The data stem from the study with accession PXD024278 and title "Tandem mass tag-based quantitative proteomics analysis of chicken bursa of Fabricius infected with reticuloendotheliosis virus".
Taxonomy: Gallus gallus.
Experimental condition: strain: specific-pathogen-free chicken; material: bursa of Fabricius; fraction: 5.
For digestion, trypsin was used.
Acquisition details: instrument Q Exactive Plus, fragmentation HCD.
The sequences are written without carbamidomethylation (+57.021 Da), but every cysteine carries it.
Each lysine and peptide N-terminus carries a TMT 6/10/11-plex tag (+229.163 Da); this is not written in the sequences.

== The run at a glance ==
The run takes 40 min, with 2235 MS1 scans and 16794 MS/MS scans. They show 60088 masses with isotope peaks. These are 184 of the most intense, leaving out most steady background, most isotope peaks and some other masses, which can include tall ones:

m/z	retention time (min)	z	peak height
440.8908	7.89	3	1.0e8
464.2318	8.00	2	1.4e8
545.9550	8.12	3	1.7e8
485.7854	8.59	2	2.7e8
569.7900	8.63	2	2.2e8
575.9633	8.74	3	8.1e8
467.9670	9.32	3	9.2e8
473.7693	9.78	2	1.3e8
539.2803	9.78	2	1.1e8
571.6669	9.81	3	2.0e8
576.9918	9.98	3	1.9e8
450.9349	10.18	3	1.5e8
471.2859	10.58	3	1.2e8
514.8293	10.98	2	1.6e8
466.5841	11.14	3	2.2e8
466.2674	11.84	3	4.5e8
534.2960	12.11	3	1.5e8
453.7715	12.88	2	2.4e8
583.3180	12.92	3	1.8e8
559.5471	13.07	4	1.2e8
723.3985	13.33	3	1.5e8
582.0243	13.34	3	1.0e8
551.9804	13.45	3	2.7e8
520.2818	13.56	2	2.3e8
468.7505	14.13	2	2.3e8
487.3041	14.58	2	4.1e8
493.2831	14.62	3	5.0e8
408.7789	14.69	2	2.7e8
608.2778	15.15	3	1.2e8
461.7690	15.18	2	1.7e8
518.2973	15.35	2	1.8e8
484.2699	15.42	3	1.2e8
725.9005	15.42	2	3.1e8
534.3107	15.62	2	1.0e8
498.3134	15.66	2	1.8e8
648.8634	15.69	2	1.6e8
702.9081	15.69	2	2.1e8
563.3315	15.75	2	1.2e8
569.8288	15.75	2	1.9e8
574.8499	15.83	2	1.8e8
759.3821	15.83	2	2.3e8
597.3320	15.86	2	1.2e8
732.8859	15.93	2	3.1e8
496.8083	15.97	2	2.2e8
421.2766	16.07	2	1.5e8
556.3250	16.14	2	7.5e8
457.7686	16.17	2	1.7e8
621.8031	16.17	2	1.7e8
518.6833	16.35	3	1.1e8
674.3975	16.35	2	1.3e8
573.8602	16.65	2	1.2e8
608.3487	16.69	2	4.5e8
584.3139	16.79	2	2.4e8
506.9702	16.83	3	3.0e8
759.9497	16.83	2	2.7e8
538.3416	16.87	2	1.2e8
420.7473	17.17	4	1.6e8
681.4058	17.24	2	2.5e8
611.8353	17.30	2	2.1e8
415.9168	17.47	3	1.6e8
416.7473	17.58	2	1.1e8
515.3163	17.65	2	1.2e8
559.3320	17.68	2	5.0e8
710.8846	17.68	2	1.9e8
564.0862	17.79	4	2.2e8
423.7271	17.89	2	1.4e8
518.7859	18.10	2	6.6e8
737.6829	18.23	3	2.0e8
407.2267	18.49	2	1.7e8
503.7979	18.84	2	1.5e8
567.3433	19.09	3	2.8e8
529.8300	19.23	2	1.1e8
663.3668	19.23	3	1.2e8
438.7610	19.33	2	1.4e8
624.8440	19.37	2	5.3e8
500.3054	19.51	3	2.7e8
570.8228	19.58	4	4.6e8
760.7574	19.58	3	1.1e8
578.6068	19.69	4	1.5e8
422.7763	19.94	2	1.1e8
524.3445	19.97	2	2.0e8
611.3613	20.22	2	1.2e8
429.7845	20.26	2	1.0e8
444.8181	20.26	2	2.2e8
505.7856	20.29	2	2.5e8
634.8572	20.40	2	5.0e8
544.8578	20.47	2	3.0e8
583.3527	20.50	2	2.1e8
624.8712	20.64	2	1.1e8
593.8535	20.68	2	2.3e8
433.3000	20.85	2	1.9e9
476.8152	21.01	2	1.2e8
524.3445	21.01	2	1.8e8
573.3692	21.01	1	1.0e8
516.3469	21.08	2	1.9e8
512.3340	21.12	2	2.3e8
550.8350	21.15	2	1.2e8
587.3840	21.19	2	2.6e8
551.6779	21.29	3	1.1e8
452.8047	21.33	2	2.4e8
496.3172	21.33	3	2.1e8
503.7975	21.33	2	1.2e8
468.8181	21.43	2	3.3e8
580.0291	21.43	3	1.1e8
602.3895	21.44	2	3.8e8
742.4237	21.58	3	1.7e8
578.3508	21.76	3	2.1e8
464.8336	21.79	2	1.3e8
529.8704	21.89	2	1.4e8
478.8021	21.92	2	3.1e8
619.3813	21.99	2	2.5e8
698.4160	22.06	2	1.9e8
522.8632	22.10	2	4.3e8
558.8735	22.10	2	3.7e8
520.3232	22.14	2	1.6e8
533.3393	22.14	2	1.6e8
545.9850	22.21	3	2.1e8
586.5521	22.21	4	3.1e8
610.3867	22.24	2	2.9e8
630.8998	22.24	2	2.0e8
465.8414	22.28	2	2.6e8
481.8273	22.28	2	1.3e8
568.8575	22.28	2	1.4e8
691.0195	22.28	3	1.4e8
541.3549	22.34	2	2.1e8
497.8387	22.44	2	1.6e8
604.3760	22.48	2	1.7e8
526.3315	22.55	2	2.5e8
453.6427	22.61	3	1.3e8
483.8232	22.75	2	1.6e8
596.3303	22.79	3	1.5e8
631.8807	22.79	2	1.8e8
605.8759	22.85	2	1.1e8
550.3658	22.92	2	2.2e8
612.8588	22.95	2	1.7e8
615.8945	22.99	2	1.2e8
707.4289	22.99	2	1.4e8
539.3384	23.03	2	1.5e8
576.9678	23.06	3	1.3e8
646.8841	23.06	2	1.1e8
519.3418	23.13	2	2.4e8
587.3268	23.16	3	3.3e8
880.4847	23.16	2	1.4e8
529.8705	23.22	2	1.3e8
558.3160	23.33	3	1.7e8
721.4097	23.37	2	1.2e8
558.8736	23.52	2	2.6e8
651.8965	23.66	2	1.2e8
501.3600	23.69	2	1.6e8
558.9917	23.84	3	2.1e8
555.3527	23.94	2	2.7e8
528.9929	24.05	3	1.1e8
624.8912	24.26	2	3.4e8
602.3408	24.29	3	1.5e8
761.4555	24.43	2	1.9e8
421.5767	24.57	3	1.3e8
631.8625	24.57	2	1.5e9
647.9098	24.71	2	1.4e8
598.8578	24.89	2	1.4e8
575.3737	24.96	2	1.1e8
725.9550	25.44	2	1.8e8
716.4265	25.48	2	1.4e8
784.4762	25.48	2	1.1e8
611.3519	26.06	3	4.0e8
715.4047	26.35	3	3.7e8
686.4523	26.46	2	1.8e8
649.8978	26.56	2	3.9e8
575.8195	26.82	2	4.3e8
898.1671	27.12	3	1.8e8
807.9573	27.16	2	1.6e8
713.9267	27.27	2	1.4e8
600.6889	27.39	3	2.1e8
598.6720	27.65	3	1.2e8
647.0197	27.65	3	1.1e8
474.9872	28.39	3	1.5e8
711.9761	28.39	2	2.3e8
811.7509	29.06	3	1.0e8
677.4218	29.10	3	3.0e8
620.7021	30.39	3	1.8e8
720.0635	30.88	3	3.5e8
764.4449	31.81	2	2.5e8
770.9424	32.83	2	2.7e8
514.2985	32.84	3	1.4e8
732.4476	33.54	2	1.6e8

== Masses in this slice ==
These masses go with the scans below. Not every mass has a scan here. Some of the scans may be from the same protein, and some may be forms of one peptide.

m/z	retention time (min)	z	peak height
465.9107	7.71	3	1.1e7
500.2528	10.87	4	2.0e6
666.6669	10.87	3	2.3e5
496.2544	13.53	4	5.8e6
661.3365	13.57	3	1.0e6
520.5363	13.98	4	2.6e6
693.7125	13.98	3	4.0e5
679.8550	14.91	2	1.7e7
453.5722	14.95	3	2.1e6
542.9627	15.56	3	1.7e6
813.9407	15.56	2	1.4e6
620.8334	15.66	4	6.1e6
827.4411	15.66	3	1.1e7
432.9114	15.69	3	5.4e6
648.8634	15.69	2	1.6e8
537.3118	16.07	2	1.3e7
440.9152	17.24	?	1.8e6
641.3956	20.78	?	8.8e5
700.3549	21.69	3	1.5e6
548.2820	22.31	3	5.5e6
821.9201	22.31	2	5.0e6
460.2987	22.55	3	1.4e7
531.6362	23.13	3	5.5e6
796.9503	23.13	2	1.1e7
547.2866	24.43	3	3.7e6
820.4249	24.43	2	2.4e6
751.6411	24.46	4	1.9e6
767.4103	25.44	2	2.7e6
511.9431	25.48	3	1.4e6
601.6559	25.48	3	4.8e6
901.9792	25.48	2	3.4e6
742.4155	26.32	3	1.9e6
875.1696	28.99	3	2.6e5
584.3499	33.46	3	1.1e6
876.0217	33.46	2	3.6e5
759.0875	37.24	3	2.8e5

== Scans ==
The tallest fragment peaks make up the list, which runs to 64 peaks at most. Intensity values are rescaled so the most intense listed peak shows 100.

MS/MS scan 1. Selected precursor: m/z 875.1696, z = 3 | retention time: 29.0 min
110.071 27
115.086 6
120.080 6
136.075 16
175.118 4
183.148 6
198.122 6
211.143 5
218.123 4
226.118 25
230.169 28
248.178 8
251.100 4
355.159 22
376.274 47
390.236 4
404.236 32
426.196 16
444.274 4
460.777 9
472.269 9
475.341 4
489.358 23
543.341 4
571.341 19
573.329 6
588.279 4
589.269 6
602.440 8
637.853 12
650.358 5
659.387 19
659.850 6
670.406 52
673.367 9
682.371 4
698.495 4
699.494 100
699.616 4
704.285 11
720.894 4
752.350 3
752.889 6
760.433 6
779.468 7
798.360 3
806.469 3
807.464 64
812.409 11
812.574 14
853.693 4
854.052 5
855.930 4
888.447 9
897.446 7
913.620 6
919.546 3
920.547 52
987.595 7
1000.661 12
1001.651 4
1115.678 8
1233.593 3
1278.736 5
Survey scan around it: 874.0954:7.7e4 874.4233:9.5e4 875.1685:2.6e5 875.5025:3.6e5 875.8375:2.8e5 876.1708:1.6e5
Assignment: NQVVHIPQEAYDSTLPLIK, 99%
Fragment annotation:
- y4, 699.494
- b5, 807.464
- b6, 920.547
- b4, 670.406
- y1, 376.274
- b5 2+, 404.236
- whole tag, 230.169
- imm(H), 110.071
- internal PQ, 226.118
- y2, 489.358
- internal PQE, 355.159
- b3, 571.341
- imm(Y), 136.075
- internal PQEA, 426.196
- y5, 812.574
- y7, 1000.661
- b9 2+, 637.853
- b12 2+, 812.409
- internal PQEAYD, 704.285
- b6 2+, 460.777
- b2, 472.269
- b10 2+, 673.367
- y8, 1115.678
- y3, 602.440
- a5, 779.468
- b14-H2O 2+, 897.446
- internal PQ-CO, 198.122
- internal IP-CO, 183.148
- b8 2+, 573.329
- y6, 913.620
- internal IP, 211.143
- y9, 1278.736
- a3, 543.341
- a2, 444.274
- b13 2+, 855.930

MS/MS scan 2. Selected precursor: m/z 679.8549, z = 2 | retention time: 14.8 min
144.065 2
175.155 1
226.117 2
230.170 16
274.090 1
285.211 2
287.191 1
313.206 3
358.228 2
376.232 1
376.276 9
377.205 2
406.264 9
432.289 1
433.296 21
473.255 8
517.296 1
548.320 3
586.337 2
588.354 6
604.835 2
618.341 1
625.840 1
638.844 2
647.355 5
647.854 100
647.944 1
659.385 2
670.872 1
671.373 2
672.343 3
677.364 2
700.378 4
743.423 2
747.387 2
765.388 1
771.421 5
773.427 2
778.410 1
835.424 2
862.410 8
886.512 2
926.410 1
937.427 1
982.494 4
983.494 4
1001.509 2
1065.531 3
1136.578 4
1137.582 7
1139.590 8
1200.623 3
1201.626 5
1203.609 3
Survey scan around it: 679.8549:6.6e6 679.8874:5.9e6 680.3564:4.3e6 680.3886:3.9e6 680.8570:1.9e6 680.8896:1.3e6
Assignment: M(ox)FGTEN(deam)GK, 99%
Fragment annotation:
- parent-CH4SO 2+, 647.854
- y2, 433.296
- whole tag, 230.170
- y1, 376.276
- b6-CH4SO, 862.410
- y7 13C, 983.494
- y7, 982.494
- y3, 548.320
- y6, 835.424
- y4, 677.364
- b5-CH4SO, 747.387
- b1, 377.205
- b6, 926.410
- y5, 778.410
- b3-CH4SO, 517.296
- b4-CH4SO, 618.341

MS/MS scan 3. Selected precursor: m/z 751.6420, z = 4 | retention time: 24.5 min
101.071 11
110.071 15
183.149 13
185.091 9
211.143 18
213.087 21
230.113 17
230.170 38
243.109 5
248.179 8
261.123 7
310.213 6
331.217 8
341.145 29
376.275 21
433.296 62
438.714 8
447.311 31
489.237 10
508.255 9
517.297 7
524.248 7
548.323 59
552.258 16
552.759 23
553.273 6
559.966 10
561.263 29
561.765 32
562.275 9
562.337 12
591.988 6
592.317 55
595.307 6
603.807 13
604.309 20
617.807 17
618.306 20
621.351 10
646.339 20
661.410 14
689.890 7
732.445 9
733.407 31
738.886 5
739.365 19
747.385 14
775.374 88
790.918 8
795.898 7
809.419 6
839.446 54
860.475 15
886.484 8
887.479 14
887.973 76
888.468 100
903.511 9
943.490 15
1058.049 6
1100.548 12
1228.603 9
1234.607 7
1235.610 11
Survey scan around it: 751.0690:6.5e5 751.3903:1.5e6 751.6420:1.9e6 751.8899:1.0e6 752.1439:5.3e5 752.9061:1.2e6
Assignment: TWEEIPDQPPDSCKEGLDAK as its M+1 isotope, 99%
Fragment annotation:
- b5, 888.468
- b4, 775.374
- y12 2+, 887.973
- y12 3+, 592.317
- y11 2+, 839.446
- whole tag, 230.170
- y2, 447.311
- y9 2+, 733.407
- internal PDQ, 341.145
- internal PD, 213.087
- y1, 376.275
- b3, 646.339
- internal IP, 211.143
- y13-NH3 2+, 943.490
- a5, 860.475
- a4, 747.385
- internal IP-CO, 183.149
- b7, 1100.548
- y3, 562.337
- imm(Q), 101.071
- y11 3+, 559.966
- y5, 732.445
- b8, 1228.603
- internal PD-CO, 185.091
- y10 2+, 790.918
- b1, 331.217
- y8 2+, 689.890
- b2, 517.297
- y15 2+, 1058.049

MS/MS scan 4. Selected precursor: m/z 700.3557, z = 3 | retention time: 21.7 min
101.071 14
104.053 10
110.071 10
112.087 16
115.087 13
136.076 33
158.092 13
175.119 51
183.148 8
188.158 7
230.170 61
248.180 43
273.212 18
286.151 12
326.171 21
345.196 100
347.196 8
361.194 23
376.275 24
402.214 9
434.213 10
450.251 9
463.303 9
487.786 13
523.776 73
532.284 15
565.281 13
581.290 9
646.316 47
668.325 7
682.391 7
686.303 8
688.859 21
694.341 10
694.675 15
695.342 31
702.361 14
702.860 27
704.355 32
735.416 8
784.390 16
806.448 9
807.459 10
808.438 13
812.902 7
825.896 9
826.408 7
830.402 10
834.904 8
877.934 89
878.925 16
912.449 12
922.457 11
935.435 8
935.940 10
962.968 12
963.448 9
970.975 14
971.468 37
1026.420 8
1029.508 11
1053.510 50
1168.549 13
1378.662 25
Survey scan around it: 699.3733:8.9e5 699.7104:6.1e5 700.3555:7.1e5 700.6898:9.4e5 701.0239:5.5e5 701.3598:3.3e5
Assignment: N(deam)GYRPLDMNIYTQQR, 99%
Fragment annotation:
- b1, 345.196
- y14 2+, 877.934
- b7 2+, 523.776
- whole tag, 230.170
- y1, 175.119
- y8, 1053.510
- b9 2+, 646.316
- imm(Y), 136.076
- b4-NH3, 704.355
- y5, 695.342
- b10 2+, 702.860
- y11, 1378.662
- b4 2+, 361.194
- internal PLD, 326.171
- b11 2+, 784.390
- imm(R-NH3), 112.087
- y4, 532.284
- parent-NH3 3+, 694.675
- imm(Q), 101.071
- y9, 1168.549
- b3, 565.281
- y6, 808.438
- y1-NH3, 158.092
- y2-NH3, 286.151
- b14 2+, 962.968
- b7-NH3, 1029.508
- y7, 922.457
- parent-H2O 3+, 694.341
- imm(M), 104.053
- b12-H2O 2+, 825.896
- b2, 402.214
- b12 2+, 834.904
- b12-NH3 2+, 826.408

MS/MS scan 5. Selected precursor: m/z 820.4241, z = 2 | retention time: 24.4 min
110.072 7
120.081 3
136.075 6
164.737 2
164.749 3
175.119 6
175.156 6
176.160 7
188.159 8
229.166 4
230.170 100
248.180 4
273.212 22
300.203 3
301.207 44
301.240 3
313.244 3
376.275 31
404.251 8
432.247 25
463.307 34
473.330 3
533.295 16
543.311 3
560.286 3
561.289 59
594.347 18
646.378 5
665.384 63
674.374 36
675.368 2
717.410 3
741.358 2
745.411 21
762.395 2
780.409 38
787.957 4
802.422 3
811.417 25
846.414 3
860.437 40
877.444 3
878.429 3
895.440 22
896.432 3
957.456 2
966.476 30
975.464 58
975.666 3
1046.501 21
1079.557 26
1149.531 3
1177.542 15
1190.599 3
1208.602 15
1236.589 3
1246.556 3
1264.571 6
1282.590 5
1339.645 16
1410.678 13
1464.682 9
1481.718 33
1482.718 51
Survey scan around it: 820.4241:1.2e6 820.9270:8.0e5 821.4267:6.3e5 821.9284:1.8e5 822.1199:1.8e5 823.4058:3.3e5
Assignment: AMELADDAMSK, 99%
Fragment annotation:
- whole tag, 230.170
- y4, 665.384
- b3, 561.289
- b7, 975.464
- b1, 301.207
- b6, 860.437
- y5, 780.409
- b4, 674.374
- y2, 463.307
- y1, 376.275
- y7, 966.476
- y8, 1079.557
- b2, 432.247
- parent-H2O 2+, 811.417
- y6, 895.440
- a1, 273.212
- b8, 1046.501
- b5, 745.411
- y3, 594.347
- y10, 1339.645
- a3, 533.295
- y9, 1208.602
- b9, 1177.542
- a2, 404.251
- b10, 1264.571
- a4, 646.378
- b10-H2O, 1246.556
- y9-H2O, 1190.599
- b7-H2O, 957.456
- y5-H2O, 762.395

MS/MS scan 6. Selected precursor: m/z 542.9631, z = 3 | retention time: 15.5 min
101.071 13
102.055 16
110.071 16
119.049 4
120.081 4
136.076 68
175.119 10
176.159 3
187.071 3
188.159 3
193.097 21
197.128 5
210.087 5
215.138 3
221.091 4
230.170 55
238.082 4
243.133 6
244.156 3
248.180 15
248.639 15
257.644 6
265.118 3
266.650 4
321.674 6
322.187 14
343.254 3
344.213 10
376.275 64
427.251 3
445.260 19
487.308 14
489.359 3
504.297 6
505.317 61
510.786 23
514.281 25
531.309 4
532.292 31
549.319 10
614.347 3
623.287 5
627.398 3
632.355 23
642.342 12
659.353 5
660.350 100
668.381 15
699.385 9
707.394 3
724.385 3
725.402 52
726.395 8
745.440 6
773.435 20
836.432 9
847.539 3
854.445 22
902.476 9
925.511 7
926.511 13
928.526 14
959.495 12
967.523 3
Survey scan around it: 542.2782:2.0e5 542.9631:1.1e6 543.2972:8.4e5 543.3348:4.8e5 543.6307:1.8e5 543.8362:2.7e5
Assignment: NTSQIEGYEK, 99%
Fragment annotation:
- b4, 660.350
- imm(Y), 136.076
- y1, 376.275
- y2, 505.317
- whole tag, 230.170
- y4, 725.402
- b3, 532.292
- b3-H2O, 514.281
- a4, 632.355
- y5, 854.445
- internal GY-CO, 193.097
- b5, 773.435
- b2, 445.260
- imm(E), 102.055
- y3, 668.381
- y2-H2O, 487.308
- imm(Q), 101.071
- b7, 959.495
- y9 2+, 642.342
- b1, 344.213
- b6, 902.476
- y5-H2O, 836.432
- a5, 745.440
- internal IE, 243.133
- a3, 504.297
- internal GY, 221.091
- b2-H2O, 427.251
- y2-H2O 2+, 244.156
- y4-H2O, 707.394
- y6, 967.523
- internal IE-CO, 215.138
- internal EG, 187.071

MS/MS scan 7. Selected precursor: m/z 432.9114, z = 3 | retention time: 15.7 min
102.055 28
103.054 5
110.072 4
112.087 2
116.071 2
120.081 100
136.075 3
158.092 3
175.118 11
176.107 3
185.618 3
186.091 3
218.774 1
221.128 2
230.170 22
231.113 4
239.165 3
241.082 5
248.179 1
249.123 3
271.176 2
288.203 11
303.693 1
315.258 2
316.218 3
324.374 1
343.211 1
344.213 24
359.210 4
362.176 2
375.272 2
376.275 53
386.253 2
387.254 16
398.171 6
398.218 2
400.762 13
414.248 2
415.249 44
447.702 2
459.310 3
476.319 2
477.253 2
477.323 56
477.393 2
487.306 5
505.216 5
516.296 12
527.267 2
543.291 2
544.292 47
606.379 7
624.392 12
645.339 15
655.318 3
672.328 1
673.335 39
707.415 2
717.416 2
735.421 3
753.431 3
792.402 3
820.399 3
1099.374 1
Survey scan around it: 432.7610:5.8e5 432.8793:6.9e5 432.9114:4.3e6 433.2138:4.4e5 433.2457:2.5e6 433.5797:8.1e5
Assignment: NAEEFTK, 99%
Fragment annotation:
- imm(F), 120.081
- y2, 477.323
- y1, 376.275
- b3, 544.292
- b2, 415.249
- b4, 673.335
- imm(E), 102.055
- b1, 344.213
- whole tag, 230.170
- a2, 387.254
- a4, 645.339
- a3, 516.296
- y3, 624.392
- y3-H2O, 606.379
- internal FT-H2O, 231.113
- a1, 316.218
- b4-H2O, 655.318
- y4-H2O, 735.421
- b5, 820.399
- y2-H2O, 459.310
- y2 2+, 239.165
- internal FT, 249.123
- a5, 792.402
- y4, 753.431
- internal FT-CO, 221.128
- b3-NH3, 527.267
- y3-H2O 2+, 303.693

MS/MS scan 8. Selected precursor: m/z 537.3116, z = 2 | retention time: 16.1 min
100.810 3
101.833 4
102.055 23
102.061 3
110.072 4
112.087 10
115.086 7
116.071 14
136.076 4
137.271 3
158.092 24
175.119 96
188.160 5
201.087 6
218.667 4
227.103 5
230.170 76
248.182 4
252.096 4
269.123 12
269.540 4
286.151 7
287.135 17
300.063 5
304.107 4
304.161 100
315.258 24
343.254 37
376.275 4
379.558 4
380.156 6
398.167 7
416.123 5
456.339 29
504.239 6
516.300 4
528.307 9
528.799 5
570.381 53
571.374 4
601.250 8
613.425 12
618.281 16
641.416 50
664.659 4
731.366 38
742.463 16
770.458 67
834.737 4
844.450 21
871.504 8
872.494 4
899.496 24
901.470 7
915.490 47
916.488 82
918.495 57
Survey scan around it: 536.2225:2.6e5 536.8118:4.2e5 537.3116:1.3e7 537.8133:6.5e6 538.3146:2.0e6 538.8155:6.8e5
Assignment: LINAEER, 70%; alternatively LLNAEER, 30%
Fragment annotation (top candidate):
- y2, 304.161
- y1, 175.119
- whole tag, 230.170
- b5, 770.458
- b3, 570.381
- b4, 641.416
- y6, 731.366
- b1, 343.254
- b2, 456.339
- a1, 315.258
- y1-NH3, 158.092
- b6, 899.496
- imm(E), 102.055
- y2-NH3, 287.135
- a5, 742.463
- y5, 618.281
- a4, 613.425
- imm(R-NH3), 112.087
- parent-H2O 2+, 528.307
- a6, 871.504
- y5-NH3, 601.250
- y2-H2O, 286.151
- internal AE, 201.087
- y4, 504.239
- parent-NH3 2+, 528.799

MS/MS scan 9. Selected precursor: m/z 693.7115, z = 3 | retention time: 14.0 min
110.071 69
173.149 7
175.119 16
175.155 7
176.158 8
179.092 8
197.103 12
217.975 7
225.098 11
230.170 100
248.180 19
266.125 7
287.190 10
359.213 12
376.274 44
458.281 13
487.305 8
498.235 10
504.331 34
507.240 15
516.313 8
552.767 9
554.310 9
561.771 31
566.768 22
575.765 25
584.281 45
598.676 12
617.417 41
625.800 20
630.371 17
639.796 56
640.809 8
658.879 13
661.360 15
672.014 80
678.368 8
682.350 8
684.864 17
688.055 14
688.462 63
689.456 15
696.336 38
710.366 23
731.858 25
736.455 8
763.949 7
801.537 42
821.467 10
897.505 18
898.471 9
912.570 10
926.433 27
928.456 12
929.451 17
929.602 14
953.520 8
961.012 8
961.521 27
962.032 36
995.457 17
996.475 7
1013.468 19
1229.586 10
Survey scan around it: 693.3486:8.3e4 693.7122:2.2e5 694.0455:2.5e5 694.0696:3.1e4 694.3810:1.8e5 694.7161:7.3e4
Assignment: EVHDSESHQLALQK, 99%
Fragment annotation:
- whole tag, 230.170
- imm(H), 110.071
- y4, 688.462
- b9 2+, 639.796
- y1, 376.274
- y5, 801.537
- y3, 617.417
- b10 2+, 696.336
- y2, 504.331
- b6, 926.433
- b8 2+, 575.765
- b11 2+, 731.858
- b4, 710.366
- b8-H2O 2+, 566.768
- b7, 1013.468
- b7-H2O, 995.457
- b7 2+, 507.240
- y6, 929.602
- b2, 458.281
- internal SH-CO, 197.103
- b1, 359.213
- internal SH, 225.098
- y6-NH3, 912.570
- b7-H2O 2+, 498.235
- y2-NH3, 487.305
- internal HQ, 266.125

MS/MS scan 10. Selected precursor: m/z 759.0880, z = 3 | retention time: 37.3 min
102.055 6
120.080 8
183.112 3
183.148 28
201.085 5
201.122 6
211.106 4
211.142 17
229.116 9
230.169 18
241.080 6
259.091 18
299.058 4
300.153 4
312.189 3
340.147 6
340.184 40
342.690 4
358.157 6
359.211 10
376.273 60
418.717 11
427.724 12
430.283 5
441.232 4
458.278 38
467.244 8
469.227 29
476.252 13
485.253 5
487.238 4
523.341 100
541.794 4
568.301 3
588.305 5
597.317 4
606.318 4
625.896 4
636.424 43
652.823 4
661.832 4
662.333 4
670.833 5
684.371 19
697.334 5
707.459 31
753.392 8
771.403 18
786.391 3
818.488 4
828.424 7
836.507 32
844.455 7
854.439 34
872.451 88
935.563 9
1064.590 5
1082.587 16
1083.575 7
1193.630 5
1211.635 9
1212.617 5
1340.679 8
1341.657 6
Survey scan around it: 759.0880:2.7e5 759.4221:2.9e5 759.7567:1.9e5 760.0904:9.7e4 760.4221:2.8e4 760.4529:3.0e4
Assignment: EVPESTPIEEVEALFK, 99%
Fragment annotation:
- y2, 523.341
- b6, 872.451
- y1, 376.273
- y3, 636.424
- internal PIE, 340.184
- b2, 458.278
- b6-H2O, 854.439
- y5, 836.507
- y4, 707.459
- internal PIEE, 469.227
- internal PI-CO, 183.148
- b4, 684.371
- whole tag, 230.169
- internal EE, 259.091
- b5, 771.403
- internal PI, 211.142
- b8, 1082.587
- b1, 359.211
- internal EV, 229.116
- y6, 935.563
- b9, 1211.635
- b10, 1340.679
- b5-H2O, 753.392
- imm(F), 120.080
- a6, 844.455
- internal EEV, 358.157
- imm(E), 102.055
- internal EE-H2O, 241.080
- internal EEV-H2O, 340.147
- internal EV-CO, 201.122
- a2, 430.283
- internal PIEEVE, 697.334
- internal EA, 201.085
- internal TPIE, 441.232
- internal VEA, 300.153
- y5-H2O, 818.488
- internal EV-H2O, 211.106
- internal TPI, 312.189

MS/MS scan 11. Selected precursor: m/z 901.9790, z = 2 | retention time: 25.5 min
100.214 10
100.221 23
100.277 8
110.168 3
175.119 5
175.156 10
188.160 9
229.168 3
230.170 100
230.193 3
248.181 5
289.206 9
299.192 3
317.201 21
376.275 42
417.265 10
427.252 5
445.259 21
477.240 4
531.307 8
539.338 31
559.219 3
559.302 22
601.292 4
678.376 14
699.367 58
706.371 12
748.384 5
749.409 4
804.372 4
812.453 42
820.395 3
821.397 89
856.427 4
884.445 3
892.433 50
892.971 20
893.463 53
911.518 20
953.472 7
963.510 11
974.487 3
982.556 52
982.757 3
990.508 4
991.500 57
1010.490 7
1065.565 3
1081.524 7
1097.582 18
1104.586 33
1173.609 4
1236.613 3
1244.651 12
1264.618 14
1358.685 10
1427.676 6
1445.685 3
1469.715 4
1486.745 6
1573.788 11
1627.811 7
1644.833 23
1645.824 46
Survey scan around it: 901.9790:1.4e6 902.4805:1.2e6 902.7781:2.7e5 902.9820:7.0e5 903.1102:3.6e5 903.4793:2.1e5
Assignment: SQNFDAVICYK, 99%
Fragment annotation:
- whole tag, 230.170
- b5, 821.397
- y3, 699.367
- b7, 991.500
- parent-NH3 2+, 893.463
- y6, 982.556
- b6, 892.433
- y4, 812.453
- y1, 376.275
- b8, 1104.586
- y2, 539.338
- b3, 559.302
- b2, 445.259
- b1, 317.201
- parent-H2O 2+, 892.971
- y5, 911.518
- y7, 1097.582
- b9, 1264.618
- a4, 678.376
- y8, 1244.651
- b4, 706.371
- a7, 963.510
- a2, 417.265
- y9, 1358.685
- a1, 289.206
- a3, 531.307
- y10, 1486.745
- b10, 1427.676
- b2-H2O, 427.252
- y10-NH3, 1469.715
- b5-NH3, 804.372
- a9, 1236.613

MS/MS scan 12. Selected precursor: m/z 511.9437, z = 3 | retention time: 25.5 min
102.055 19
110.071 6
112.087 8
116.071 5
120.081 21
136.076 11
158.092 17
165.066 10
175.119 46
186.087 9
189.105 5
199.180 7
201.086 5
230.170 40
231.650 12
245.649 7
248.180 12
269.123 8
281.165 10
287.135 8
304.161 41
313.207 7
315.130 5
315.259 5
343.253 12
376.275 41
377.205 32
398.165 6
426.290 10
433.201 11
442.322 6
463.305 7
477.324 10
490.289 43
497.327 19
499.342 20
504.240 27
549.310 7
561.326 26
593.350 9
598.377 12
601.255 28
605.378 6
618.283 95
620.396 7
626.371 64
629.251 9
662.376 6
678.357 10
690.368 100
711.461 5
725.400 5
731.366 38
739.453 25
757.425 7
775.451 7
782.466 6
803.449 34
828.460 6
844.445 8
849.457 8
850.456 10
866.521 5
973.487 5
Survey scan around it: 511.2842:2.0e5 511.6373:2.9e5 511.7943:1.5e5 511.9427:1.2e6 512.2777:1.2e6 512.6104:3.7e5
Assignment: M(ox)LAELINAEER, 99%
Fragment annotation:
- b4, 690.368
- y5, 618.283
- b4-CH4SO, 626.371
- y1, 175.119
- b2, 490.289
- y2, 304.161
- whole tag, 230.170
- y6, 731.366
- b5, 803.449
- b1, 377.205
- y5-NH3, 601.255
- y4, 504.240
- b3, 561.326
- b5-CH4SO, 739.453
- b3-CH4SO, 497.327
- imm(E), 102.055
- y1-NH3, 158.092
- y3, 433.201
- b2-CH4SO, 426.290
- internal NA, 186.087
- imm(R-NH3), 112.087
- y7, 844.445
- y2-NH3, 287.135
- a4, 662.376
- internal AE, 201.086
- y8, 973.487
- internal NAE, 315.130

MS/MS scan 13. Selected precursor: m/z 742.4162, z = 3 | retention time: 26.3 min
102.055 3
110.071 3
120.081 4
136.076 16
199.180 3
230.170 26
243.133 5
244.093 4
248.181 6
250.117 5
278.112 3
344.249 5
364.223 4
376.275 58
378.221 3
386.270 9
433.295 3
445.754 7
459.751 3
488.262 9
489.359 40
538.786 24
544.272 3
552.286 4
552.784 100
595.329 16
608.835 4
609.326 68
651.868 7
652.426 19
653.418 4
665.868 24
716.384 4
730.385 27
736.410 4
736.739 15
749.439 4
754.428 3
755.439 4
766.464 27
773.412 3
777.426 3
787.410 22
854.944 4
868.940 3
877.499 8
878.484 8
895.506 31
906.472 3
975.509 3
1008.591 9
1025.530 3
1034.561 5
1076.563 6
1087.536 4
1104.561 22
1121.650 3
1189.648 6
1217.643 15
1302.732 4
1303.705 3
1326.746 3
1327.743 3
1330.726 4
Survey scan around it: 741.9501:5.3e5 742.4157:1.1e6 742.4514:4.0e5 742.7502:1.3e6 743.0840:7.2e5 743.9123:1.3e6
Assignment: RPGSQYGELIENYIK, 99%
Fragment annotation:
- b8 2+, 552.784
- b9 2+, 609.326
- y1, 376.275
- y2, 489.359
- y5, 895.506
- y4, 766.464
- b11 2+, 730.385
- whole tag, 230.170
- b10 2+, 665.868
- b12 2+, 787.410
- b8, 1104.561
- y3, 652.426
- imm(Y), 136.076
- parent-NH3 3+, 736.739
- b9, 1217.643
- y6, 1008.591
- b1, 386.270
- b7 2+, 488.262
- y5-H2O, 877.499
- y5-NH3, 878.484
- a8, 1076.563
- a9, 1189.648
- internal EL, 243.133
- internal NY-CO, 250.117
- parent-H2O 3+, 736.410
- internal EN, 244.093
- b10, 1330.726
- a10, 1302.732
- b5, 755.439
- y4-NH3, 749.439
- b8-NH3, 1087.536
- b5 2+, 378.221
- imm(E), 102.055
- b13 2+, 868.940
- b6 2+, 459.751
- b8-NH3 2+, 544.272
- internal NY, 278.112

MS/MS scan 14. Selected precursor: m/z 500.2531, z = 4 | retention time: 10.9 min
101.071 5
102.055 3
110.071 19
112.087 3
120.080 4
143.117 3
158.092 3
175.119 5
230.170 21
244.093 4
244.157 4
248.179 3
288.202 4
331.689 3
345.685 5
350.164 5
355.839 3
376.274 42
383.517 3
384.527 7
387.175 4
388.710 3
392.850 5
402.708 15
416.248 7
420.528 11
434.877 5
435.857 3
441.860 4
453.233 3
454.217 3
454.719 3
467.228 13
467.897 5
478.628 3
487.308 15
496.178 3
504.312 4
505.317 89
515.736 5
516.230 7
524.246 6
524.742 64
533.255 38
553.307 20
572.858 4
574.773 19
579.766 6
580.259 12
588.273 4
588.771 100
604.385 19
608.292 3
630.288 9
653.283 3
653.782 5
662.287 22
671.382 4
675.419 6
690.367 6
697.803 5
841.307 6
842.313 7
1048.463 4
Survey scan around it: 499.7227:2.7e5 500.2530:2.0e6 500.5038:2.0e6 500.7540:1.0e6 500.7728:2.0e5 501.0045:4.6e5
Assignment: WHHNEDQM(ox)AVEK, 99%
Fragment annotation:
- b7 2+, 588.771
- y2, 505.317
- b6 2+, 524.742
- y1, 376.274
- b8 2+, 662.287
- whole tag, 230.170
- b2, 553.307
- y3, 604.385
- imm(H), 110.071
- b4 2+, 402.708
- y2-H2O, 487.308
- b5 2+, 467.228
- b7-NH3 2+, 580.259
- b1, 416.248
- b6-NH3 2+, 516.230
- b3, 690.367
- y4, 675.419
- b7-H2O 2+, 579.766
- imm(Q), 101.071
- b6-H2O 2+, 515.736
- b6 3+, 350.164
- b3 2+, 345.685
- b7 3+, 392.850
- b9 2+, 697.803
- y2-H2O 2+, 244.157
- internal NE, 244.093
- b8 3+, 441.860
- imm(E), 102.055
- internal HNED, 496.178
- b8-H2O 2+, 653.283

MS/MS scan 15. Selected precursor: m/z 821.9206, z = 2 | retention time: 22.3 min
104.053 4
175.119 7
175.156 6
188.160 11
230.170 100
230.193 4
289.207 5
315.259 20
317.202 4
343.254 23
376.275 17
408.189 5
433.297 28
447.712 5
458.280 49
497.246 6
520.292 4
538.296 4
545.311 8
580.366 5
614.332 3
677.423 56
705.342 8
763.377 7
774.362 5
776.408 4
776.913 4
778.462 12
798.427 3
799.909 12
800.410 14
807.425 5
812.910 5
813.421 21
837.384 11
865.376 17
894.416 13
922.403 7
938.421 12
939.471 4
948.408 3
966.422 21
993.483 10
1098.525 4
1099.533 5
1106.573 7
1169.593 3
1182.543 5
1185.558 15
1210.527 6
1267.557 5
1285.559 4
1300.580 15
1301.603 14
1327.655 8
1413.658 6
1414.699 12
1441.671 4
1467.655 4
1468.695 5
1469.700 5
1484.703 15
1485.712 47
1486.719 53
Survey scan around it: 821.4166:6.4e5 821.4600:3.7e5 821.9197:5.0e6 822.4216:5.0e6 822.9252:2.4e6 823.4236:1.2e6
Assignment: IDSCCTPFGK, 99%
Fragment annotation:
- whole tag, 230.170
- y4, 677.423
- b2, 458.280
- y2, 433.297
- b1, 343.254
- b6, 966.422
- a1, 315.259
- y1, 376.275
- b5, 865.376
- y8, 1185.558
- y9, 1300.580
- a6, 938.421
- y5, 778.462
- b4, 705.342
- b3, 545.311
- b8, 1210.527
- y3, 580.366
- parent-H2O 2+, 812.910
- a8, 1182.543
- b9, 1267.557
- y7 13C, 1099.533
- y7, 1098.525
- b6-H2O, 948.408

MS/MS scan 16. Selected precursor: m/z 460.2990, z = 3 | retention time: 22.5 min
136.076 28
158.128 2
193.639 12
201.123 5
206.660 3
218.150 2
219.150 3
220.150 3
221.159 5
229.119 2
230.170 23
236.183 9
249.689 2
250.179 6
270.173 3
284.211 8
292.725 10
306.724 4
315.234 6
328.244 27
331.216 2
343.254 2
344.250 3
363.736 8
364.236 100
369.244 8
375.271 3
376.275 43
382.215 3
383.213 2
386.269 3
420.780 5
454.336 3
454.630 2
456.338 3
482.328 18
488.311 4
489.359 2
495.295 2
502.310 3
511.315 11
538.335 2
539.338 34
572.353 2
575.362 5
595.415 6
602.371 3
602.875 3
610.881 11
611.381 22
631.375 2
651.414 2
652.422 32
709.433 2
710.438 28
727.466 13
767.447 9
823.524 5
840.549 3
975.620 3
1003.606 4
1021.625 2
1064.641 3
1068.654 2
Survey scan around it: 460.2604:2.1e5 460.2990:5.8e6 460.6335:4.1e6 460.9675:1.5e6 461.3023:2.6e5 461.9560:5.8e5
Assignment: RLIDLYK, 99%
Fragment annotation:
- b4 2+, 364.236
- y1, 376.275
- y2, 539.338
- y3, 652.422
- imm(Y), 136.076
- b4-NH3, 710.438
- whole tag, 230.170
- b2-NH3, 482.328
- b4, 727.466
- b1 2+, 193.639
- y4, 767.447
- b2 2+, 250.179
- b3-NH3, 595.415
- b5 2+, 420.780
- internal ID-CO, 201.123
- b5-NH3, 823.524
- y6-H2O 2+, 488.311
- b3 2+, 306.724
- b6, 1003.606
- y2 2+, 270.173
- b6 2+, 502.310
- b1, 386.269
- b5, 840.549
- a6, 975.620
- internal ID, 229.119

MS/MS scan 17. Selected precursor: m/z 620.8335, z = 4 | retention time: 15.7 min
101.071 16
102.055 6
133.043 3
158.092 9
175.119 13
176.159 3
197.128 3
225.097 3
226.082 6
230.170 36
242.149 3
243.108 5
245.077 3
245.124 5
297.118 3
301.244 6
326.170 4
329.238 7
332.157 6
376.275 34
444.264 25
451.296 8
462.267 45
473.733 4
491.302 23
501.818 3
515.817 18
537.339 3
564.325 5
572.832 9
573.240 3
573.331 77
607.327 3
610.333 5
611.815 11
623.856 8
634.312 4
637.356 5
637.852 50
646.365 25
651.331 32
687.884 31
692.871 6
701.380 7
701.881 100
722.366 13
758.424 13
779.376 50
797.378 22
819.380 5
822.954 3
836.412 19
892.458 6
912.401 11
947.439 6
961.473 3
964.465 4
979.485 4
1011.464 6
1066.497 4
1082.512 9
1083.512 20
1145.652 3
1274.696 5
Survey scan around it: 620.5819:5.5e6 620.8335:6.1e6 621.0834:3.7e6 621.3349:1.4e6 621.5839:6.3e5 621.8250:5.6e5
Assignment: KLGGSEDEQIQNACDK as its M+1 isotope, 99%
Fragment annotation:
- b9 2+, 701.881
- b7 2+, 573.331
- b8 2+, 637.852
- whole tag, 230.170
- y1, 376.275
- y3, 651.331
- y2, 491.302
- y5, 836.412
- b6 2+, 515.817
- imm(Q), 101.071
- y4, 722.366
- b10 2+, 758.424
- b5 2+, 451.296
- y6-NH3, 947.439
- imm(E), 102.055
- b9-H2O 2+, 692.871
- y5-NH3, 819.380
- b7-H2O 2+, 564.325
- b8, 1274.696
- internal QN, 243.108
- y6-H2O 2+, 473.733
- y3-NH3, 634.312
- y3 2+, 326.170
- y6, 964.465
- internal QI, 242.149
- imm(C(cam)), 133.043
- internal ED, 245.077
- b7, 1145.652

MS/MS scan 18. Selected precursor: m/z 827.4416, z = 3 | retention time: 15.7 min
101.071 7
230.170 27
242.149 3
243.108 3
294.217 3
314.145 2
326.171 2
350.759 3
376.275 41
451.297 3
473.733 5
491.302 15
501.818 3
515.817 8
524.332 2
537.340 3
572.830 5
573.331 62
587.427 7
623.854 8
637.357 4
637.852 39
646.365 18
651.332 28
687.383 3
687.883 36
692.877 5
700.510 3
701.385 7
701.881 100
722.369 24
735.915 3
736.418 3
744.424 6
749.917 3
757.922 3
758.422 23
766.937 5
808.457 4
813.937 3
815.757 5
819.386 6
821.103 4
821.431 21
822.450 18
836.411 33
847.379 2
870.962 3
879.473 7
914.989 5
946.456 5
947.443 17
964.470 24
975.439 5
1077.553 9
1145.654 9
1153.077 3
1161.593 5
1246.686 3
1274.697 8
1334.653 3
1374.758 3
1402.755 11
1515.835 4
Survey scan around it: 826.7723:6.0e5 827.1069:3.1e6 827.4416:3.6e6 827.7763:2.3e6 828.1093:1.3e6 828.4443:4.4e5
Assignment: KLGGSEDEQIQNACDK as its M+1 isotope, 99%
Fragment annotation:
- b9 2+, 701.881
- b7 2+, 573.331
- y1, 376.275
- b8 2+, 637.852
- y5, 836.411
- y3, 651.332
- whole tag, 230.170
- y6, 964.470
- y4, 722.369
- b10 2+, 758.422
- parent-NH3 3+, 821.431
- b11 2+, 822.450
- y6-NH3, 947.443
- y2, 491.302
- b9, 1402.755
- y7, 1077.553
- b7, 1145.654
- b6 2+, 515.817
- b8, 1274.697
- b12 2+, 879.473
- imm(Q), 101.071
- b1, 587.427
- y5-NH3, 819.386
- b9-H2O 2+, 692.877
- b13 2+, 914.989
- y6-H2O, 946.456
- y6-H2O 2+, 473.733
- parent-H2O 3+, 821.103
- b10, 1515.835
- b1 2+, 294.217
- b5 2+, 451.297
- internal QI, 242.149
- b11-NH3 2+, 813.937
- b12-NH3 2+, 870.962
- b2, 700.510
- b10-NH3 2+, 749.917
- b2 2+, 350.759
- a9, 1374.758
- y9, 1334.653
- internal QN, 243.108
- y3 2+, 326.171
- internal QNA, 314.145

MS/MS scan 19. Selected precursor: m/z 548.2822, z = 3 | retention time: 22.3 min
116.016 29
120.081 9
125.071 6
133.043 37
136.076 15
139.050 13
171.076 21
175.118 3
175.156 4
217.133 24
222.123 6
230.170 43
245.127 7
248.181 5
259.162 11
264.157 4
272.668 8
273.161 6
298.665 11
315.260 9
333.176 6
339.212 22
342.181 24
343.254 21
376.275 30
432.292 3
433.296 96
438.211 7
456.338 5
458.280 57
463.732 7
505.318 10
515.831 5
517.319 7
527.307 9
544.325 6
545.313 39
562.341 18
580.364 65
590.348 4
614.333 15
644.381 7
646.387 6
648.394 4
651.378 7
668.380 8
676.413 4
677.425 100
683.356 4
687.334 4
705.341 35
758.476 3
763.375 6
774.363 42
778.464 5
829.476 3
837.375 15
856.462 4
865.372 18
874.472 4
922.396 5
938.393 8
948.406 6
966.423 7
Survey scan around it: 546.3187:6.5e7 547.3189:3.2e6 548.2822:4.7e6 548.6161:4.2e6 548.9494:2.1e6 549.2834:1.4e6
The same neutral mass as scan 15, in a different charge state and at about the same time. Shared peaks include that scan's b3, b4, b5, b6, y1, y2, y3 and y5.
Assignment: IDSCCTPFGK, 99%
Fragment annotation:
- y2, 433.296
- y3, 580.364
- b2, 458.280
- whole tag, 230.170
- b3, 545.313
- imm(C(cam)), 133.043
- b4, 705.341
- y1, 376.275
- internal PF-CO, 217.133
- y4 2+, 339.212
- b1, 343.254
- b5, 865.372
- a5, 837.375
- a1, 315.260
- imm(F), 120.081
- b3-H2O, 527.307
- b6, 966.423
- internal PF, 245.127
- a3, 517.319
- b6-H2O, 948.406
- y5, 778.464
- b4-H2O, 687.334

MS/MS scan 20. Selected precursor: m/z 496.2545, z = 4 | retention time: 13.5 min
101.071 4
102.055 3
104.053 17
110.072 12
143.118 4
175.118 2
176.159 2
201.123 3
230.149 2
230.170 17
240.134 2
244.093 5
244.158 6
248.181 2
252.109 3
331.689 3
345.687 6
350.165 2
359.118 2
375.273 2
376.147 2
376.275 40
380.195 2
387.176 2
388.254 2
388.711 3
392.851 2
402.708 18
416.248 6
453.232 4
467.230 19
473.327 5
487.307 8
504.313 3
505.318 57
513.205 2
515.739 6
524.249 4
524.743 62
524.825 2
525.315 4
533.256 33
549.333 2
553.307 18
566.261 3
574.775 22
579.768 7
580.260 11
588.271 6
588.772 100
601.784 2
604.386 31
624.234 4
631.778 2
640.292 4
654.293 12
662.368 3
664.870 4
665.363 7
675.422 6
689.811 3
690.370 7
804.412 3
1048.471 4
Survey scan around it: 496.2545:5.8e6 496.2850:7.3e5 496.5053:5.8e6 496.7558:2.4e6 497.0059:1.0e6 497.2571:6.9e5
Compared with scan 14, this peptide measures about 15.99 Da lighter. The peaks in common include scan 14's b6 2+, b6 3+, b7 2+, b7 3+, y1, y2, y3 and y4. Shifted by that mass, divided by the ion's charge: that scan's b8 2+ to 654.293, b9 2+ to 689.811.
Assignment: WHHNEDQMAVEK, 99%
Fragment annotation:
- b7 2+, 588.772
- b6 2+, 524.743
- y2, 505.318
- y1, 376.275
- y3, 604.386
- b5 2+, 467.230
- b2, 553.307
- b4 2+, 402.708
- whole tag, 230.170
- imm(M), 104.053
- b8 2+, 654.293
- imm(H), 110.072
- b7-NH3 2+, 580.260
- y2-H2O, 487.307
- b3, 690.370
- b7-H2O 2+, 579.768
- b3 2+, 345.687
- b6-H2O 2+, 515.739
- b1, 416.248
- y4, 675.422
- y2-H2O 2+, 244.158
- internal NE, 244.093
- imm(Q), 101.071
- b6, 1048.471
- a2, 525.315
- imm(E), 102.055
- b9 2+, 689.811
- internal HN, 252.109
- a3, 662.368
- b4, 804.412
- b6 3+, 350.165
- a1, 388.254
- b7 3+, 392.851
- internal NED, 359.118

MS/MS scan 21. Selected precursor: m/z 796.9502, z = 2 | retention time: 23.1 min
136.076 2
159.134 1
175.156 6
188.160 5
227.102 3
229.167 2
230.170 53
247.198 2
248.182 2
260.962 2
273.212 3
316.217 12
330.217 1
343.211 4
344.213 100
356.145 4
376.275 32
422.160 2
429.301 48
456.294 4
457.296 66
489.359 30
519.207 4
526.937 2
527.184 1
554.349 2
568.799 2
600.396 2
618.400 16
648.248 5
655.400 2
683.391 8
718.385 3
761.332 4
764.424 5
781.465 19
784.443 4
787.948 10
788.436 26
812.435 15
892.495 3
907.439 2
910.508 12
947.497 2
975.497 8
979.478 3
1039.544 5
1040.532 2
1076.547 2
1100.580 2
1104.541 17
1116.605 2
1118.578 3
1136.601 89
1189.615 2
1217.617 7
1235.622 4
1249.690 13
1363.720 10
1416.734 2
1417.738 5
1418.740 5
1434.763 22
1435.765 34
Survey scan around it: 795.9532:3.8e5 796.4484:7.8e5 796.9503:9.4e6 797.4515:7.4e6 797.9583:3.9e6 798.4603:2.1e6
Assignment: NLPEEYELK, 99%
Fragment annotation:
- b1, 344.213
- y7, 1136.601
- b2, 457.296
- whole tag, 230.170
- a2, 429.301
- y1, 376.275
- y2, 489.359
- parent-NH3 2+, 788.436
- y4, 781.465
- b7, 1104.541
- y3, 618.400
- b5, 812.435
- y8, 1249.690
- a1, 316.217
- y5, 910.508
- parent-H2O 2+, 787.948
- b4, 683.391
- b6, 975.497
- b8, 1217.617
- y6, 1039.544
- internal PEEYE, 648.248
- a5, 784.443
- internal PEEY, 519.207
- internal PEE, 356.145
- internal PEEYEL, 761.332
- y5-H2O, 892.495
- internal PE, 227.102
- b3, 554.349
- a7, 1076.547
- a4, 655.400
- y3-H2O, 600.396
- y7 2+, 568.799
- a6, 947.497
- imm(Y), 136.076

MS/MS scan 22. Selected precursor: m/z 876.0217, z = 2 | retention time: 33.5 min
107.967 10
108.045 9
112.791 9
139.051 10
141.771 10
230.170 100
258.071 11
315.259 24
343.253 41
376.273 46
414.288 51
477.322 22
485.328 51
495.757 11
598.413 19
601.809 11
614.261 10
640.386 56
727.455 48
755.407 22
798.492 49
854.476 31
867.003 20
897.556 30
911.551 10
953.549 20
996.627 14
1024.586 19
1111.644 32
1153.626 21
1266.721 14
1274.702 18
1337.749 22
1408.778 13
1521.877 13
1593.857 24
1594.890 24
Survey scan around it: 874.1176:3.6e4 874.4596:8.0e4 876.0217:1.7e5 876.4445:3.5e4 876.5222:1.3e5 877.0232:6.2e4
Assignment: IAALEAVVDYTK, 99%
Fragment annotation:
- whole tag, 230.170
- y3, 640.386
- b3, 485.328
- b2, 414.288
- b6, 798.492
- b5, 727.455
- y1, 376.273
- b1, 343.253
- b9, 1111.644
- y5, 854.476
- b7, 897.556
- a1, 315.259
- y10, 1337.749
- y4, 755.407
- y2, 477.322
- y8, 1153.626
- y6, 953.549
- parent-H2O 2+, 867.003
- b4, 598.413
- y7, 1024.586
- b10, 1274.702
- b8, 996.627
- y9, 1266.721
- y11, 1408.778

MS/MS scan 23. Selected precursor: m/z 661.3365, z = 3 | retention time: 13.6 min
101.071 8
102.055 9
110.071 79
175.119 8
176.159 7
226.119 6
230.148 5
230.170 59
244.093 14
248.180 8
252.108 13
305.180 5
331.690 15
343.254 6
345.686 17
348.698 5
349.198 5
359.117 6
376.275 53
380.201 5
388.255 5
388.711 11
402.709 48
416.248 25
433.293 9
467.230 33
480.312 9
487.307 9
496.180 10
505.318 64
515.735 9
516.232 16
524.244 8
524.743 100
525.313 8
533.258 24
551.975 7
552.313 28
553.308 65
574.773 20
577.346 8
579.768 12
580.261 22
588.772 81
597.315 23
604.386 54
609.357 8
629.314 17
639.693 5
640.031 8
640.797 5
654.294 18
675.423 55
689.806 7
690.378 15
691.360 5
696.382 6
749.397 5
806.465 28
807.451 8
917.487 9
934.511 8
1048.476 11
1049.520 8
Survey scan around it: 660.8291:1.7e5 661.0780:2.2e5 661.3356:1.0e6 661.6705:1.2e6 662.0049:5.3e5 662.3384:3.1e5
Same neutral mass as scan 20, at another charge and at about the same time. The peaks in common include that scan's b6 2+, b7 2+, b8 2+, b9 2+, y1, y2, y3 and y4.
Assignment: WHHNEDQMAVEK, 99%
Fragment annotation:
- b6 2+, 524.743
- b7 2+, 588.772
- imm(H), 110.071
- b2, 553.308
- y2, 505.318
- whole tag, 230.170
- y4, 675.423
- y3, 604.386
- y1, 376.275
- b4 2+, 402.709
- b5 2+, 467.230
- y5, 806.465
- b1, 416.248
- b7-NH3 2+, 580.261
- b8 2+, 654.294
- b3 2+, 345.686
- b6-NH3 2+, 516.232
- internal NE, 244.093
- internal HN, 252.108
- b7-H2O 2+, 579.768
- b6, 1048.476
- internal HNED, 496.180
- b6-H2O 2+, 515.735
- imm(E), 102.055
- y6-NH3, 917.487
- y2-H2O, 487.307
- a2, 525.313
- imm(Q), 101.071
- b9 2+, 689.806
- internal NED, 359.117
- a1, 388.255

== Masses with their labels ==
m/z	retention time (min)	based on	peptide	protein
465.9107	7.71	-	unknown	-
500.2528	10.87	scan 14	WHHNEDQM(ox)AVEK	TALDO1
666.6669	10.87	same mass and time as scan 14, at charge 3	WHHNEDQM(ox)AVEK	TALDO1
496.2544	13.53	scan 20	WHHNEDQMAVEK	TALDO1
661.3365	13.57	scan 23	WHHNEDQMAVEK	TALDO1
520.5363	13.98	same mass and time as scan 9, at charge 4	EVHDSESHQLALQK	CDC42BPB
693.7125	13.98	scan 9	EVHDSESHQLALQK	CDC42BPB
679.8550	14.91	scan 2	M(ox)FGTEN(deam)GK	TALDO1
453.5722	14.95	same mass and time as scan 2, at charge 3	M(ox)FGTEN(deam)GK	TALDO1
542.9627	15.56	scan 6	NTSQIEGYEK	CDC42BPB
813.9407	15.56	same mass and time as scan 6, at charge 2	NTSQIEGYEK	CDC42BPB
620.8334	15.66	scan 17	KLGGSEDEQIQNACDK as its M+1 isotope	TALDO1
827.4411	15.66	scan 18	KLGGSEDEQIQNACDK as its M+1 isotope	TALDO1
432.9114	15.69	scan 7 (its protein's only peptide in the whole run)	NAEEFTK	UBE2L3 (rests on one peptide)
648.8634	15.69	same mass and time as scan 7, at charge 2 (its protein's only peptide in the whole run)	NAEEFTK	UBE2L3 (rests on one peptide)
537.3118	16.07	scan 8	LINAEER (I or L uncertain)	MSH6
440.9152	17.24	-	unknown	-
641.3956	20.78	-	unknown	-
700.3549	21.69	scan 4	N(deam)GYRPLDMNIYTQQR	LARP4B
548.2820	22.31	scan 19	IDSCCTPFGK	MSH6
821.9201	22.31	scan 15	IDSCCTPFGK	MSH6
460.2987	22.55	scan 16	RLIDLYK	TALDO1
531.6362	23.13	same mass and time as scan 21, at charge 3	NLPEEYELK	MSH6
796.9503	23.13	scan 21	NLPEEYELK	MSH6
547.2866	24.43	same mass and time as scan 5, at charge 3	AMELADDAMSK	MSH6
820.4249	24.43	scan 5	AMELADDAMSK	MSH6
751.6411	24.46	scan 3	TWEEIPDQPPDSCKEGLDAK as its M+1 isotope	LARP4B
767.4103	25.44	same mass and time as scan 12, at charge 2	M(ox)LAELINAEER	MSH6
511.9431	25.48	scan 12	M(ox)LAELINAEER	MSH6
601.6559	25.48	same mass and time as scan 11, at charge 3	SQNFDAVICYK	MSH6
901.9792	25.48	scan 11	SQNFDAVICYK	MSH6
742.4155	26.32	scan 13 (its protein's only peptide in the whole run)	RPGSQYGELIENYIK	CMPK (rests on one peptide)
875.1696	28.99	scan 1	NQVVHIPQEAYDSTLPLIK	CDC42BPB
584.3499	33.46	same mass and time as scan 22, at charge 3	IAALEAVVDYTK	TAF2
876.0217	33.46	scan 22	IAALEAVVDYTK	TAF2
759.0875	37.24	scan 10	EVPESTPIEEVEALFK	LARP4B

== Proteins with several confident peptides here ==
- Scans 1, 6 and 9: 3 peptides of Serine/threonine-protein kinase MRCK beta (CDC42BPB, A0A8V0YK18). These scans cover residues 437-446, 719-732 and 1229-1247 of its 1719 residues.
- Scans 2, 14, 16, 17, 18, 20 and 23: 4 peptides of Transaldolase (TALDO1, A0A1D5PC23). These scans cover residues 71-86, 124-130, 296-307 and 330-337 of its 337 residues.
- Scans 3, 4 and 10: 3 peptides of La ribonucleoprotein 4B (LARP4B, A0A8V0XS45). These scans cover residues 1175-1194, 1343-1358 and 1423-1437 of its 1839 residues.
- Scans 5, 8, 11, 12, 15, 19 and 21: 6 peptides of DNA mismatch repair protein Msh6 (MSH6, E1BYJ2). These scans cover residues 151-161, 397-407, 739-748, 966-974 and 991-1001 of its 1337 residues.